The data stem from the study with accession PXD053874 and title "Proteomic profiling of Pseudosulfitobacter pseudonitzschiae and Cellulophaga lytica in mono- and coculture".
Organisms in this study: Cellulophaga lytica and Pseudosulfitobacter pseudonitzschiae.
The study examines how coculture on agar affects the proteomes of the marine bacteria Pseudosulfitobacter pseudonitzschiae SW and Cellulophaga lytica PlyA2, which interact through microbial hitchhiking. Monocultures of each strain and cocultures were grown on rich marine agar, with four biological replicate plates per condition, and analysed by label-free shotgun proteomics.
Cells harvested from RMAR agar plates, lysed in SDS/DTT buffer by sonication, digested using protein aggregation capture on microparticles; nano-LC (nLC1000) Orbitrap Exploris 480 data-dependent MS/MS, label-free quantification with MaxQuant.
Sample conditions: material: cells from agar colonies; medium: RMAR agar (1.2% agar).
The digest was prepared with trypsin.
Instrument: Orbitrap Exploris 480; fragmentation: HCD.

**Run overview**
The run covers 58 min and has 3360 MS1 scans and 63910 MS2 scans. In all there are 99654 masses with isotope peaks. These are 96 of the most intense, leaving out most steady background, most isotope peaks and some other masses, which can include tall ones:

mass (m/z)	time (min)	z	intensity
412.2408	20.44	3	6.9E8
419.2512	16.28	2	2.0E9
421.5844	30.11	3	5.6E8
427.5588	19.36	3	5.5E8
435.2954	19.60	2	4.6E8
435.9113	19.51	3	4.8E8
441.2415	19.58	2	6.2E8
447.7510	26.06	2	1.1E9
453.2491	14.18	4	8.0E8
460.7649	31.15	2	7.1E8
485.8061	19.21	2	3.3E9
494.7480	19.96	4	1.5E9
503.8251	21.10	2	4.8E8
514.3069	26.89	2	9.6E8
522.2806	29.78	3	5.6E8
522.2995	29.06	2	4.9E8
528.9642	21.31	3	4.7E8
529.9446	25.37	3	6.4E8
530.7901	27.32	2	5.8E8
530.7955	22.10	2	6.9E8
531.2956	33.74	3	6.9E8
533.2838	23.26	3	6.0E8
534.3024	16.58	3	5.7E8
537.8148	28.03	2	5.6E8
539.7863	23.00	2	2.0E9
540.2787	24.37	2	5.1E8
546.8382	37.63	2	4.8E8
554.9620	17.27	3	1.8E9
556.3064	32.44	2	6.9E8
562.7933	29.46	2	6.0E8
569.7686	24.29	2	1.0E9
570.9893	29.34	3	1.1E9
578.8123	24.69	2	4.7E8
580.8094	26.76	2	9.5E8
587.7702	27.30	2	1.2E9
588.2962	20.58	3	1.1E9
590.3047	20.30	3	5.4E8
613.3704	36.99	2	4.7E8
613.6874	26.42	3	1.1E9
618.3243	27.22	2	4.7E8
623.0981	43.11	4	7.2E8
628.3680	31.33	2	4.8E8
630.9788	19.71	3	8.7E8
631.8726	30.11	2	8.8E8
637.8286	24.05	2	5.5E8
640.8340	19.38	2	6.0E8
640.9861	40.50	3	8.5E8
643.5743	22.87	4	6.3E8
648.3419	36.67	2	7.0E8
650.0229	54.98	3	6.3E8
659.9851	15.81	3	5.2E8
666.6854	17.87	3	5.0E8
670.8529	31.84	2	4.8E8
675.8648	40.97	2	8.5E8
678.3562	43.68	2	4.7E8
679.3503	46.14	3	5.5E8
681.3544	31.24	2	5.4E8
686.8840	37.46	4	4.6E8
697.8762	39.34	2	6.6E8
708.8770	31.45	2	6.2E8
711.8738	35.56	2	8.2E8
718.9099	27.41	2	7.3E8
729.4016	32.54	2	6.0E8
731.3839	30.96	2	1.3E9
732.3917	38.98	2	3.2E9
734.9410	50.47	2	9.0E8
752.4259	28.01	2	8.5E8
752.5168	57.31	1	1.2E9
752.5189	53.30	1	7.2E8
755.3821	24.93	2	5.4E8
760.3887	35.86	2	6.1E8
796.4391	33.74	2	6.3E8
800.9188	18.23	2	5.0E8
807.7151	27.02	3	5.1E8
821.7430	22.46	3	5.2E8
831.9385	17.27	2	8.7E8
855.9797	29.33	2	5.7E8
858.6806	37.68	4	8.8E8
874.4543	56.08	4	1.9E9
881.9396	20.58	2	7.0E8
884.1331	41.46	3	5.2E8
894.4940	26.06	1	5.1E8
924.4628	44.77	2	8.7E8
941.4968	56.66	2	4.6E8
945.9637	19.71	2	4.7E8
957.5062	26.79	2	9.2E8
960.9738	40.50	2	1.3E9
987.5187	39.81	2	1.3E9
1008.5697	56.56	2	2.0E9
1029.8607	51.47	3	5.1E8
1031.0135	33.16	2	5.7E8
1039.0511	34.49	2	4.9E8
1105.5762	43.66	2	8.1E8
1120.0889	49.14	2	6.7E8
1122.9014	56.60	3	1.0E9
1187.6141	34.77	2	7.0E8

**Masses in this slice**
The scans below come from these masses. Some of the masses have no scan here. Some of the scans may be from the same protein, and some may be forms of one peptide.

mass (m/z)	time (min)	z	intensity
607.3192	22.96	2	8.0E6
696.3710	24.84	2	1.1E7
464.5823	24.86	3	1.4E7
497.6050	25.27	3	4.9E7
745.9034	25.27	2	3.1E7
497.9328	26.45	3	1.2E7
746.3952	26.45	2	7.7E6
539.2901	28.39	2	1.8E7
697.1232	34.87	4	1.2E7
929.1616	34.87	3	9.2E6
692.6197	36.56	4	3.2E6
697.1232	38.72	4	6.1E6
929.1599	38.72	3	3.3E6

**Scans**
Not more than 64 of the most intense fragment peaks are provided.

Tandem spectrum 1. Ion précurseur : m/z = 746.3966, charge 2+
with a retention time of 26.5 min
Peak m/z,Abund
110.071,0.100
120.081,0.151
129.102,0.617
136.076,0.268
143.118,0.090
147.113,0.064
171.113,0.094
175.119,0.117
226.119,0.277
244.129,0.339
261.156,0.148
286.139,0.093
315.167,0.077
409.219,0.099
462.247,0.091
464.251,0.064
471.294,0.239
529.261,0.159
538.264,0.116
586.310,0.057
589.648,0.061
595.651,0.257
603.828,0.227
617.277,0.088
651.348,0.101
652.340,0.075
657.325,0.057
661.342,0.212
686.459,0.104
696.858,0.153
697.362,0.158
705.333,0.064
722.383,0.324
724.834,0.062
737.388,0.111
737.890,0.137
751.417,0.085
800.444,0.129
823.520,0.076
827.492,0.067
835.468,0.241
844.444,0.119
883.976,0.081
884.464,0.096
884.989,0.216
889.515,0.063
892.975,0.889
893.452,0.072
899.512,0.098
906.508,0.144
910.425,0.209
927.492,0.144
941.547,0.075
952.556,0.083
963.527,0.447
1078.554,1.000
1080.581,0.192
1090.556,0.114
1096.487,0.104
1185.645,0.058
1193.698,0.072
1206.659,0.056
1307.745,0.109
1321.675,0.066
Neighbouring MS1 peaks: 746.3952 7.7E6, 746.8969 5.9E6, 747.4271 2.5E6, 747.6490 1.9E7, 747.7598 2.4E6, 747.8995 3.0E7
What it could be:
- VADKN[Deamidated]GAIALEFSR, very strong, 99%
Protein: PKD/Chitinase domain-containing protein (Celly_2489, F0RI25)
Assigned peaks: 120.081 Imm-F, 143.118 a_2, 171.113 b_2, 175.119 y_1, 244.129 internal DK, 286.139 b_3, 315.167 internal ADK, 409.219 y_3, 529.261 b_5, 538.264 y_4, 603.828 y_11++, 651.348 y_5, 652.340 y_12-H2O++, 657.325 b_7, 661.342 y_12++, 696.858 y_13++, 697.362 y_13++ M+1, 722.383 y_6, 737.388 prec-H2O++, 737.890 prec-H2O++ M+1, 835.468 y_7, 906.508 y_8, 963.527 y_9, 1078.554 y_10, 1206.659 y_11, 1321.675 y_12

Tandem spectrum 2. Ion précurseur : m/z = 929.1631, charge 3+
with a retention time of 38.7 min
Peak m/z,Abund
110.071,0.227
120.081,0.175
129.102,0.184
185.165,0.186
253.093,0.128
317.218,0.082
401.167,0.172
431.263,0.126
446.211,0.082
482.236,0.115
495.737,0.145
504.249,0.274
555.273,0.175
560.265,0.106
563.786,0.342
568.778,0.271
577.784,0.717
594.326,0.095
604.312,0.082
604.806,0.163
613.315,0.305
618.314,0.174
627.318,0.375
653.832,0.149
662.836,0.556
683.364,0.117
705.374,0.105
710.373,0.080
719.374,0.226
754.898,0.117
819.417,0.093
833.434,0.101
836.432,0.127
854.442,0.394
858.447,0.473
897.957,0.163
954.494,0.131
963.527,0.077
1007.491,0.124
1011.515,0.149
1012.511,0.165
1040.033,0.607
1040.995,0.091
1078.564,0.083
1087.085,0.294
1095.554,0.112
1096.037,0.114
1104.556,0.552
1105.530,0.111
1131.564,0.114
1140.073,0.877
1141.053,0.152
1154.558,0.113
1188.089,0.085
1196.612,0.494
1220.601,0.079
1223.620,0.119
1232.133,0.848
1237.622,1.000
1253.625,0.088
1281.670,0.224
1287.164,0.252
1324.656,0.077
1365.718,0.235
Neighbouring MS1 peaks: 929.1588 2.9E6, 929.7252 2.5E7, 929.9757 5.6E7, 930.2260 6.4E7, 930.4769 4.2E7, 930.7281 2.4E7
What it could be:
- VIPSTDPVDLEKVADKN[Deamidated]GAIALEFSR, weak, 55%
- anything else, weak, 45%
Protein: PKD/Chitinase domain-containing protein (Celly_2489, F0RI25), if the peptide is right
Assigned peaks: 120.081 Imm-F, 185.165 a_2, 613.315 b_6, 710.373 b_7, 858.447 y_24+++, 963.527 y_9, 1078.564 y_10, 1087.085 y_20++, 1287.164 y_24++

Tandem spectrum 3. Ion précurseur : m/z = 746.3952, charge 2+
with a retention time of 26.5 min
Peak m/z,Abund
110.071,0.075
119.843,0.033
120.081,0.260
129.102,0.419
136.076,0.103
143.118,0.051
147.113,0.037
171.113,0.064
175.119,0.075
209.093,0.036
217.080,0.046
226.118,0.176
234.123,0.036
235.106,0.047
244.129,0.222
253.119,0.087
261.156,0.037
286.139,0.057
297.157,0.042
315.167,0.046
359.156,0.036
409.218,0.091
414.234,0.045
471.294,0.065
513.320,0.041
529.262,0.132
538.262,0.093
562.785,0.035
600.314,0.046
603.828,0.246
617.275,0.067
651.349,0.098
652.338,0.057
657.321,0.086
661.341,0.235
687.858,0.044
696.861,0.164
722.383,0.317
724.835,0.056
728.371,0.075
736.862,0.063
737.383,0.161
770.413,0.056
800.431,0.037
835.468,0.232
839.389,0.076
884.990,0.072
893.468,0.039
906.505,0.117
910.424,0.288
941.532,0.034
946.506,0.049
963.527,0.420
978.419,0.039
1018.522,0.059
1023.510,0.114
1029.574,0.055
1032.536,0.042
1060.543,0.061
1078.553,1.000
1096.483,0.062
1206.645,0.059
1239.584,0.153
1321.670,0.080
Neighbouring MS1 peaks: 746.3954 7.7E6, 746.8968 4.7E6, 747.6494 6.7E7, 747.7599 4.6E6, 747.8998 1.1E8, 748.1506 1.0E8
The same precursor as scan 1 and at about the same time. The peaks in common include scan 1's y_8, y_9, y_10, y_11, y_11++, y_12, y_12++ and y_13++.
What it could be:
- VADKN[Deamidated]GAIALEFSR, very strong, 99%
Protein: PKD/Chitinase domain-containing protein (Celly_2489, F0RI25)
Assigned peaks: 120.081 Imm-F, 143.118 a_2, 171.113 b_2, 175.119 y_1, 235.106 internal FS, 244.129 internal DK, 286.139 b_3, 315.167 internal ADK, 359.156 internal DKN[Deamidated], 409.218 y_3, 414.234 b_4, 529.262 b_5, 538.262 y_4, 603.828 y_11++, 651.349 y_5, 652.338 y_12-H2O++, 657.321 b_7, 661.341 y_12++, 687.858 y_13-H2O++, 696.861 y_13++, 722.383 y_6, 737.383 prec-H2O++, 835.468 y_7, 906.505 y_8, 946.506 y_9-NH3, 963.527 y_9, 1060.543 y_10-H2O, 1078.553 y_10, 1206.645 y_11, 1321.670 y_12

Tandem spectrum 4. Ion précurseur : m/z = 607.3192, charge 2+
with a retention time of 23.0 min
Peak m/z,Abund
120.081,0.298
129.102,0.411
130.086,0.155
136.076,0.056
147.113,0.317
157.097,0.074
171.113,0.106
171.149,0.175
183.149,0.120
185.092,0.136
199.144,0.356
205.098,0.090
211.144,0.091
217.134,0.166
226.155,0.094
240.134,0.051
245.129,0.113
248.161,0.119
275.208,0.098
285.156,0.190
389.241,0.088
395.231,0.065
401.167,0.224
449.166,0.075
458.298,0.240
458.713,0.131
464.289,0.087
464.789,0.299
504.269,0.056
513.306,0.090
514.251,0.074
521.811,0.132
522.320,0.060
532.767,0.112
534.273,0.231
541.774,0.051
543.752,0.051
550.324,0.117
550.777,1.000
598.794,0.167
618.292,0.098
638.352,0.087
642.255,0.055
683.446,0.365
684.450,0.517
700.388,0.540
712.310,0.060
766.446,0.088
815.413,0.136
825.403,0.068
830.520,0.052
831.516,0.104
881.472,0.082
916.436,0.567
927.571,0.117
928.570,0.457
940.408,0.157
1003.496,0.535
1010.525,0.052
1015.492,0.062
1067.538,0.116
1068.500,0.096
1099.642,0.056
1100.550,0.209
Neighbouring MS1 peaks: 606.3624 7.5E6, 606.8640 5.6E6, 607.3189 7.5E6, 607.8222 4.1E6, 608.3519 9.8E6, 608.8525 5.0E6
What it could be:
- IPSTDPVDLEK, very strong, 99%
Protein: PKD/Chitinase domain-containing protein (Celly_2489, F0RI25)
Assigned peaks: 129.102 y_1-H2O, 130.086 y_1-NH3, 147.113 y_1, 183.149 a_2, 211.144 b_2, 389.241 y_3, 401.167 internal PSTD, 504.269 y_4, 514.251 b_5, 541.774 y_10-H2O++, 550.777 y_10++, 700.388 y_6, 815.413 y_7, 825.403 b_8, 1003.496 y_9, 1067.538 b_10, 1100.550 y_10

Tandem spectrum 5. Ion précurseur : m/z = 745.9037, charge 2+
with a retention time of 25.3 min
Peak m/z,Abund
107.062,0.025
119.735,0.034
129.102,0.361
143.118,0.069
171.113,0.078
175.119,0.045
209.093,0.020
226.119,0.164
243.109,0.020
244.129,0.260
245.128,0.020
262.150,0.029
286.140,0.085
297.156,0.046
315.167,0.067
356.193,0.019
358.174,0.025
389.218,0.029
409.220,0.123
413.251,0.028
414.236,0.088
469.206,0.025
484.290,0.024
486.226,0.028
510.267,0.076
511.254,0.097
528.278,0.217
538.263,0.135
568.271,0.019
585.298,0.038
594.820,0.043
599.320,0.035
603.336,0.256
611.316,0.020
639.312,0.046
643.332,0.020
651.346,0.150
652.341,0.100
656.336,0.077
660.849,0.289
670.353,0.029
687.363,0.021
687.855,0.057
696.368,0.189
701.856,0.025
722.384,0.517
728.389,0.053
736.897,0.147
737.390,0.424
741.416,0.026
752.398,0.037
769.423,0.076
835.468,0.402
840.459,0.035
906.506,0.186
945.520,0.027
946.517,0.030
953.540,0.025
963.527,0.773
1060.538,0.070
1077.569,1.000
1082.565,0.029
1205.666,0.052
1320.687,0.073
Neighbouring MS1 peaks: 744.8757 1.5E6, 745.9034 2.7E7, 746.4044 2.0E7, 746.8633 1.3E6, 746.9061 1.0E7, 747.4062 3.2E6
Compared with scan 3, the neutral mass is about 0.98 Da lighter. The peaks in common include that scan's y_1, y_3, y_4, y_5, y_6, y_7, y_8 and y_9. Moved by the same mass, divided by the ion's charge: scan 3's b_5 to 528.278, b_7 to 656.336, y_10 to 1077.569, y_11 to 1205.666, y_11++ to 603.336.
What it could be:
- VADKNGAIALEFSR, very strong, 99%
Protein: PKD/Chitinase domain-containing protein (Celly_2489, F0RI25)
Assigned peaks: 143.118 a_2, 171.113 b_2, 175.119 y_1, 243.109 internal NGA, 244.129 internal DK, 245.128 y_2-NH3, 262.150 y_2, 286.140 b_3, 315.167 internal ADK, 356.193 internal NGAI, 358.174 internal DKN, 409.220 y_3, 414.236 b_4, 510.267 b_5-H2O, 511.254 b_5-NH3, 528.278 b_5, 538.263 y_4, 568.271 b_6-NH3, 585.298 b_6, 594.820 y_11-NH3++, 603.336 y_11++, 639.312 b_7-NH3, 651.346 y_5, 652.341 y_12-NH3++, 656.336 b_7, 660.849 y_12++, 687.363 y_13-H2O++, 687.855 y_13-NH3++, 696.368 y_13++, 722.384 y_6, 736.897 prec-H2O++, 737.390 prec-NH3++, 752.398 b_8-NH3, 769.423 b_8, 835.468 y_7, 840.459 b_9, 906.506 y_8, 945.520 y_9-H2O, 946.517 y_9-H2O M+1, 953.540 b_10, 963.527 y_9, 1060.538 y_10-NH3, 1077.569 y_10, 1205.666 y_11, 1320.687 y_12

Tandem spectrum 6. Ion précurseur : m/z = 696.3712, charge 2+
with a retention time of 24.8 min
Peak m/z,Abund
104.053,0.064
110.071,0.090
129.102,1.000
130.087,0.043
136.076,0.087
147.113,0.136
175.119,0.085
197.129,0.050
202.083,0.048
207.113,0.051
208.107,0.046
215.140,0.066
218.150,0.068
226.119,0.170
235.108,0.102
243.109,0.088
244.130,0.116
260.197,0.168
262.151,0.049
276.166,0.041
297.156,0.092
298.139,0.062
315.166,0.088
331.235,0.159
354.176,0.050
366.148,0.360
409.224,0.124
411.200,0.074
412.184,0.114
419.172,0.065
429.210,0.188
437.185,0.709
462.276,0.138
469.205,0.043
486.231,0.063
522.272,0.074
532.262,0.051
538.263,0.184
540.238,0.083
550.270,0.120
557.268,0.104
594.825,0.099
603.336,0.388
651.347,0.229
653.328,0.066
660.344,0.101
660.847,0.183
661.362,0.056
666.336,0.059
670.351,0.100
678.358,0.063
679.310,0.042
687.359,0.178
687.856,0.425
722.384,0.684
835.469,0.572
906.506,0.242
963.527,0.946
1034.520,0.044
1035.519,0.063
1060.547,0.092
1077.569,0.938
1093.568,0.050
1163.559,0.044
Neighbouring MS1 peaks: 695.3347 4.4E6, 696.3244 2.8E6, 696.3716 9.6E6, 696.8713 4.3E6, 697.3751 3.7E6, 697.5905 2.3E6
Against scan 5, this peptide measures about 99.06 Da lighter. Shared peaks include that scan's y_5, y_6, y_7, y_8, y_9, y_10, y_11++ and y_12++. Moved by the same mass: scan 5's b_4 to 315.166 (b_3 here), b_5 to 429.210 (b_4 here), b_6 to 486.231 (b_5 here), b_7 to 557.268 (b_6 here), b_8 to 670.351 (b_7 here).
What it could be:
- ADKNGAIALEFSR, very strong, 99%
Protein: PKD/Chitinase domain-containing protein (Celly_2489, F0RI25)
Assigned peaks: 175.119 y_1, 207.113 internal FS-CO, 235.108 internal FS, 243.109 internal NGA, 244.130 internal DK, 262.151 y_2, 297.156 b_3-H2O, 298.139 b_3-NH3, 315.166 b_3, 409.224 y_3, 411.200 b_4-H2O, 412.184 b_4-NH3, 429.210 b_4, 469.205 b_5-NH3, 486.231 b_5, 538.263 y_4, 540.238 b_6-NH3, 557.268 b_6, 594.825 y_11-NH3++, 603.336 y_11++, 651.347 y_5, 653.328 b_7-NH3, 660.847 y_12++, 670.351 b_7, 687.359 prec-H2O++, 687.856 prec-NH3++, 722.384 y_6, 835.469 y_7, 906.506 y_8, 963.527 y_9, 1060.547 y_10-NH3, 1077.569 y_10

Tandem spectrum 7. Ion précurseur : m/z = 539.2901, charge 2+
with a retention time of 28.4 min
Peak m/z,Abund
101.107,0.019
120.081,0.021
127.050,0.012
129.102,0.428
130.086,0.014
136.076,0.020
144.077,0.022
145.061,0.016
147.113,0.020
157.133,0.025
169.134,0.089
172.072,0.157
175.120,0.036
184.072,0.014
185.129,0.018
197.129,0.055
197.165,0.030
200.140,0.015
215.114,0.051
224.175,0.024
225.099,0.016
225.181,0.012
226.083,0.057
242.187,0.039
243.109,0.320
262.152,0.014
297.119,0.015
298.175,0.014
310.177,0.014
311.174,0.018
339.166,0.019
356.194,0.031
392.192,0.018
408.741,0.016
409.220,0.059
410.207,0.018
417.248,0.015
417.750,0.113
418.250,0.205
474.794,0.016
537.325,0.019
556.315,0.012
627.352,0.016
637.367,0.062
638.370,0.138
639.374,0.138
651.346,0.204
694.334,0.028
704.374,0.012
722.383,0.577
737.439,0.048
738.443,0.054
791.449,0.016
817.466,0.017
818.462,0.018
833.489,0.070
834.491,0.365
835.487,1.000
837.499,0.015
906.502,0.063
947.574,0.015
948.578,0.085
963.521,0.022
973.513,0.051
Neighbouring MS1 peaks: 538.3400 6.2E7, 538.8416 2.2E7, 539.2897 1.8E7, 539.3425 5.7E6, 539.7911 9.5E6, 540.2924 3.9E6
Relative to scan 6, this peptide measures about 314.16 Da lighter. The peaks in common include scan 6's y_1, y_2, y_3, y_5, y_6, y_8 and y_9. Shifted by that mass: scan 6's b_5 to 172.072 (b_2 here), b_6 to 243.109 (b_3 here), b_7 to 356.194 (b_4 here).
What it could be:
- NGAIALEFSR, very strong, 99%
Protein: PKD/Chitinase domain-containing protein (Celly_2489, F0RI25)
Assigned peaks: 120.081 Imm-F, 144.077 a_2, 172.072 b_2, 175.120 y_1, 215.114 a_3, 225.099 b_3-H2O, 226.083 b_3-NH3, 243.109 b_3, 262.152 y_2, 339.166 b_4-NH3, 356.194 b_4, 392.192 y_3-NH3, 409.220 y_3, 410.207 b_5-NH3, 651.346 y_5, 704.374 y_6-H2O, 722.383 y_6, 817.466 y_7-H2O, 906.502 y_8, 963.521 y_9

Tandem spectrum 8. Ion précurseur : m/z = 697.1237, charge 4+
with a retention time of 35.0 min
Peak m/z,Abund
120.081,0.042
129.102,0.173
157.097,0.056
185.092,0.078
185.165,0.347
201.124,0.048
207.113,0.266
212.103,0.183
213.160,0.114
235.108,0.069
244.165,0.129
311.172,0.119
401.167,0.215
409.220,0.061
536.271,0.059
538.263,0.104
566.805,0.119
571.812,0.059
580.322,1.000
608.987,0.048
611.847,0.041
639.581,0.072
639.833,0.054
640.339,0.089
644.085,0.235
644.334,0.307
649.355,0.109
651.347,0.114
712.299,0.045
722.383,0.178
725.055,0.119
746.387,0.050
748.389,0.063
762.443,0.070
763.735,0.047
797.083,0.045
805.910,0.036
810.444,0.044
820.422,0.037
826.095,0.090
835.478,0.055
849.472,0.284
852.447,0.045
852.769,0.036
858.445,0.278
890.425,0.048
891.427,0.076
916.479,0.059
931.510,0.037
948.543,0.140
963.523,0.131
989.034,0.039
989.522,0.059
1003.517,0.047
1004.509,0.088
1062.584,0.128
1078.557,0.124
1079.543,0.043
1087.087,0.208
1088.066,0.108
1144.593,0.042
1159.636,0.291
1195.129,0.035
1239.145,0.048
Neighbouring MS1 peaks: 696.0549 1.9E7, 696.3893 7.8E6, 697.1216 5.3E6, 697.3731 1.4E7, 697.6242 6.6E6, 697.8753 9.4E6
Relative to scan 1, the neutral mass is about 1293.69 Da heavier. Shared peaks include that scan's y_3, y_4, y_5, y_6, y_7, y_9 and y_10.
What it could be:
- VIPSTDPVDLEKVADKN[Deamidated]GAIALEFSR, very strong, 98%
Protein: PKD/Chitinase domain-containing protein (Celly_2489, F0RI25)
Assigned peaks: 120.081 Imm-F, 185.165 a_2, 213.160 b_2, 401.167 internal PSTD, 409.220 y_3, 538.263 y_4, 644.085 y_24++++, 644.334 y_24++++ M+1, 651.347 y_5, 722.383 y_6, 725.055 y_20+++, 746.387 y_14++, 797.083 y_22+++, 810.444 y_15++, 826.095 y_23+++, 835.478 y_7, 858.445 y_24+++, 931.510 y_17++, 963.523 y_9, 989.034 y_18++, 1078.557 y_10, 1087.087 y_20++, 1144.593 y_21++, 1195.129 y_22++

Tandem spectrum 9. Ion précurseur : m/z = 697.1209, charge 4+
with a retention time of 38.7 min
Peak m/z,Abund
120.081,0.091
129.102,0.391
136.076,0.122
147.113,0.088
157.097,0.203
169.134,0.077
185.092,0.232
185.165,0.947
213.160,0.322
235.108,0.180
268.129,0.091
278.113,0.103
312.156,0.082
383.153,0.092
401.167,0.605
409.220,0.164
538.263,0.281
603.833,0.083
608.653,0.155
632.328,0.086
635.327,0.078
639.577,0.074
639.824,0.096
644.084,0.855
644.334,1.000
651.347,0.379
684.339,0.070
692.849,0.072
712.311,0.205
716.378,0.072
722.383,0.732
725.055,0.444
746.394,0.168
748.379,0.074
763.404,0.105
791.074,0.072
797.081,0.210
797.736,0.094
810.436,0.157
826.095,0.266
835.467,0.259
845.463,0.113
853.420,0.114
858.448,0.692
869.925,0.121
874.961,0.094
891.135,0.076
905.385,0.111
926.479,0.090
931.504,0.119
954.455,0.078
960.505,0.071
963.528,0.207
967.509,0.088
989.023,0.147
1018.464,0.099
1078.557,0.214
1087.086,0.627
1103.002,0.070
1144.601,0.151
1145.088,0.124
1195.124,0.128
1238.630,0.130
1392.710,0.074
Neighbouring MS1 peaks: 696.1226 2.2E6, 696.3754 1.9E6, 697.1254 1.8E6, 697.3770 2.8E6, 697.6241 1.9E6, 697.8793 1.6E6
Same precursor as scan 8, but 4 min later. Recurring here: that scan's y_20++, y_20+++, y_21++, y_22++, y_22+++, y_23+++, y_24+++ and y_24++++.
What it could be:
- VIPSTDPVDLEKVADKN[Deamidated]GAIALEFSR, very strong, 99%
Protein: PKD/Chitinase domain-containing protein (Celly_2489, F0RI25)
Assigned peaks: 120.081 Imm-F, 157.097 internal PS-CO, 185.092 internal PS, 185.165 a_2, 213.160 b_2, 235.108 internal FS, 312.156 internal DPV, 401.167 internal PSTD, 409.220 y_3, 538.263 y_4, 603.833 y_11++, 644.084 y_24++++, 644.334 y_24++++ M+1, 651.347 y_5, 722.383 y_6, 725.055 y_20+++, 746.394 y_14++, 763.404 y_21+++, 797.081 y_22+++, 810.436 y_15++, 826.095 y_23+++, 835.467 y_7, 845.463 b_16-H2O++, 858.448 y_24+++, 874.961 y_16++, 931.504 y_17++, 963.528 y_9, 967.509 b_19-NH3++, 989.023 y_18++, 1078.557 y_10, 1087.086 y_20++, 1144.601 y_21++, 1195.124 y_22++, 1238.630 y_23++, 1392.710 y_13

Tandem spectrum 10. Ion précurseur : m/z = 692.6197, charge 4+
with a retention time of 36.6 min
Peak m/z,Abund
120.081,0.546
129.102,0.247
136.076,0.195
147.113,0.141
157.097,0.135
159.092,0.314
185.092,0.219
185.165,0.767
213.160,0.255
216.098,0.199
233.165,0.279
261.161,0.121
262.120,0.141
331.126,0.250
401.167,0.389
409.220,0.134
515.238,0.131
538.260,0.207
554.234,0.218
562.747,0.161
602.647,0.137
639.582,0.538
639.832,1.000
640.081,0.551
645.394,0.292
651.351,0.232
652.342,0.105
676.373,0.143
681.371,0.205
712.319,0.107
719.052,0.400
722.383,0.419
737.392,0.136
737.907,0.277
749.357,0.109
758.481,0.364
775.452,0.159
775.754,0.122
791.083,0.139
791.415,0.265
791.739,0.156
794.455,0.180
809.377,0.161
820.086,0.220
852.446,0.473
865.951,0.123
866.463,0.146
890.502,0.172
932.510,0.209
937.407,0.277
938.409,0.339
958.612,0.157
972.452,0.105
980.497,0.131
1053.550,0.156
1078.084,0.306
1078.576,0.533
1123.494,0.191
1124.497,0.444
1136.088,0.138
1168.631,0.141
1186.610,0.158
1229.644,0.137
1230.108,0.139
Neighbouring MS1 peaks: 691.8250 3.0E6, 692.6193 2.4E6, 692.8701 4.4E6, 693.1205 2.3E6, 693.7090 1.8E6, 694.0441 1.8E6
What it could be:
- VIPSTDPVDLEKVADKN[Ammonia-loss]GAIALEFSR, very weak, 35%
- anything else, moderate, 65%
Protein: PKD/Chitinase domain-containing protein (Celly_2489, F0RI25), if the peptide is right
Assigned peaks: 120.081 Imm-F, 185.165 a_2, 213.160 b_2, 401.167 internal PSTD, 409.220 y_3, 538.260 y_4, 639.582 y_24++++, 639.832 y_24++++ M+1, 640.081 y_24++++ M+2, 651.351 y_5, 652.342 y_12++, 719.052 y_20+++, 722.383 y_6, 737.392 y_14++, 791.083 y_22+++, 791.415 b_8-H2O, 820.086 y_23+++, 852.446 y_24+++, 865.951 y_16++, 1078.084 y_20++, 1078.576 y_20++ M+1, 1229.644 y_23++

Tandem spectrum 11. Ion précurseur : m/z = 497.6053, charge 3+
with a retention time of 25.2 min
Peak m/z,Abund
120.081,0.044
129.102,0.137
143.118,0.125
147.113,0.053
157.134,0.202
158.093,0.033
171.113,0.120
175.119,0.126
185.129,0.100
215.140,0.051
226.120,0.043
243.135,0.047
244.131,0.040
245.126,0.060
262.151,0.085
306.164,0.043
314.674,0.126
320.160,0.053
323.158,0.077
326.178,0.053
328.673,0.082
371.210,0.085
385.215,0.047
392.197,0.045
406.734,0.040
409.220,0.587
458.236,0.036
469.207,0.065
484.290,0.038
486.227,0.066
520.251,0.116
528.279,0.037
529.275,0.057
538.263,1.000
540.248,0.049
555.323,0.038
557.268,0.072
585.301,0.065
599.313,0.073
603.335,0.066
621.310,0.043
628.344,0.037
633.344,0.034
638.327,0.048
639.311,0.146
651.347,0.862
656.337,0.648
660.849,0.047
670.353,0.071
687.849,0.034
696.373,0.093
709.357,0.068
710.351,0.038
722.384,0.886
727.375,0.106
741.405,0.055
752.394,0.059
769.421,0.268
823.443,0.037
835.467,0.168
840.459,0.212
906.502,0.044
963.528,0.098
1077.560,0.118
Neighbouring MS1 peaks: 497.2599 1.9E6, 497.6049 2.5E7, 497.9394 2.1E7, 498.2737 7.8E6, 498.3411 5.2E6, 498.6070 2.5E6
The same neutral mass as scan 5, at another charge and at about the same time. Recurring here: that scan's y_6, y_7, y_8, y_9, y_10, y_11++, y_12++ and y_13++.
What it could be:
- VADKNGAIALEFSR, very strong, 99%
Protein: PKD/Chitinase domain-containing protein (Celly_2489, F0RI25)
Assigned peaks: 120.081 Imm-F, 143.118 a_2, 157.134 internal AI-CO, 158.093 y_1-NH3, 171.113 b_2, 175.119 y_1, 185.129 internal AI, 215.140 internal LE-CO, 243.135 internal LE, 244.131 internal DK, 245.126 y_2-NH3, 262.151 y_2, 320.160 b_7-NH3++, 326.178 y_5++, 328.673 b_7++, 385.215 b_8++, 392.197 y_3-NH3, 409.220 y_3, 520.251 y_4-H2O, 528.279 b_5, 538.263 y_4, 585.301 b_6, 603.335 y_11++, 628.344 a_7, 638.327 b_7-H2O, 639.311 b_7-NH3, 651.347 y_5, 656.337 b_7, 660.849 y_12++, 687.849 y_13-NH3++, 696.373 y_13++, 722.384 y_6, 752.394 b_8-NH3, 769.421 b_8, 835.467 y_7, 840.459 b_9, 906.502 y_8, 963.528 y_9, 1077.560 y_10

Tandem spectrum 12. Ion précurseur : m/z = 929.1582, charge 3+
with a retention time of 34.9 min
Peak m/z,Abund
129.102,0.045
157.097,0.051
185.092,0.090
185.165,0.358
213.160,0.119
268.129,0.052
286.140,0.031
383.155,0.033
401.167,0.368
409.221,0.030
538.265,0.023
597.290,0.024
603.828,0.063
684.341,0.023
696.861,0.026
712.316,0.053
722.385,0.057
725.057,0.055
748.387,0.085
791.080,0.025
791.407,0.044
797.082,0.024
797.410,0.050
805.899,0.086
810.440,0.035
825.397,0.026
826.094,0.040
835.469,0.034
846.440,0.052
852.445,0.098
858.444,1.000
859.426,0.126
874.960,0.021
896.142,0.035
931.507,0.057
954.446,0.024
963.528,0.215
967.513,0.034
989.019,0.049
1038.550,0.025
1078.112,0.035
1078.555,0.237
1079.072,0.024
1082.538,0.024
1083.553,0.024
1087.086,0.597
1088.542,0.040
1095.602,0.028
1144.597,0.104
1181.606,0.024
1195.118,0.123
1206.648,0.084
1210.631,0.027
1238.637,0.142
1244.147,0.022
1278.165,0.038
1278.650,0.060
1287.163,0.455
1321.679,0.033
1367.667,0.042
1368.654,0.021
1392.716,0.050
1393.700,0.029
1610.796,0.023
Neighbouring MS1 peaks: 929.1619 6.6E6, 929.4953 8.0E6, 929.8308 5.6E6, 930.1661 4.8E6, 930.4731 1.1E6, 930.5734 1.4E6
The same neutral mass as scan 9, in a different charge state, but 4 min earlier. The peaks in common include that scan's y_17++, y_18++, y_20++, y_21++, y_22++, y_23++, y_23+++ and y_24+++.
What it could be:
- VIPSTDPVDLEKVADKN[Deamidated]GAIALEFSR, very strong, 99%
Protein: PKD/Chitinase domain-containing protein (Celly_2489, F0RI25)
Assigned peaks: 157.097 internal PS-CO, 185.092 internal PS, 185.165 a_2, 213.160 b_2, 268.129 internal PST-H2O, 286.140 internal PST, 401.167 internal PSTD, 409.221 y_3, 538.265 y_4, 597.290 internal PSTDPV, 603.828 y_11++, 696.861 y_13++, 722.385 y_6, 810.440 y_15++, 826.094 y_23+++, 835.469 y_7, 858.444 y_24+++, 874.960 y_16++, 896.142 y_25+++, 931.507 y_17++, 963.528 y_9, 989.019 y_18++, 1038.550 y_19++, 1078.555 y_10, 1087.086 y_20++, 1144.597 y_21++, 1195.118 y_22++, 1206.648 y_11, 1238.637 y_23++, 1278.165 y_24-H2O++, 1278.650 y_24-NH3++, 1287.163 y_24++, 1321.679 y_12, 1392.716 y_13

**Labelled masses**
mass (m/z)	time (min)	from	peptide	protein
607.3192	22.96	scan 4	IPSTDPVDLEK	PKD/Chitinase domain-containing protein (F0RI25)
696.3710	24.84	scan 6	ADKNGAIALEFSR	PKD/Chitinase domain-containing protein (F0RI25)
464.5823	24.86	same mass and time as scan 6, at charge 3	ADKNGAIALEFSR	PKD/Chitinase domain-containing protein (F0RI25)
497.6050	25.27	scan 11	VADKNGAIALEFSR	PKD/Chitinase domain-containing protein (F0RI25)
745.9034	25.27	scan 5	VADKNGAIALEFSR	PKD/Chitinase domain-containing protein (F0RI25)
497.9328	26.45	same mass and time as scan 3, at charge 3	VADKN[Deamidated]GAIALEFSR	PKD/Chitinase domain-containing protein (F0RI25)
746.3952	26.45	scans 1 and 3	VADKN[Deamidated]GAIALEFSR	PKD/Chitinase domain-containing protein (F0RI25)
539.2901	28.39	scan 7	NGAIALEFSR	PKD/Chitinase domain-containing protein (F0RI25)
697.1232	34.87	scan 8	VIPSTDPVDLEKVADKN[Deamidated]GAIALEFSR	PKD/Chitinase domain-containing protein (F0RI25)
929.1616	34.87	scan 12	VIPSTDPVDLEKVADKN[Deamidated]GAIALEFSR	PKD/Chitinase domain-containing protein (F0RI25)
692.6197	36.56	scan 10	VIPSTDPVDLEKVADKN[Ammonia-loss]GAIALEFSR (only a guess)	PKD/Chitinase domain-containing protein (F0RI25), if the peptide is right
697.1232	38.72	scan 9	VIPSTDPVDLEKVADKN[Deamidated]GAIALEFSR	PKD/Chitinase domain-containing protein (F0RI25)
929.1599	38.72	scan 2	VIPSTDPVDLEKVADKN[Deamidated]GAIALEFSR (uncertain)	PKD/Chitinase domain-containing protein (F0RI25), if the peptide is right

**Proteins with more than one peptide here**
- Scans 1, 3, 4, 5, 6, 7, 8, 9, 11 and 12: 5 peptides of PKD/Chitinase domain-containing protein (Celly_2489, F0RI25). These scans cover residues 234-259 of its 521 residues. Scans 2 and 10 may belong here too.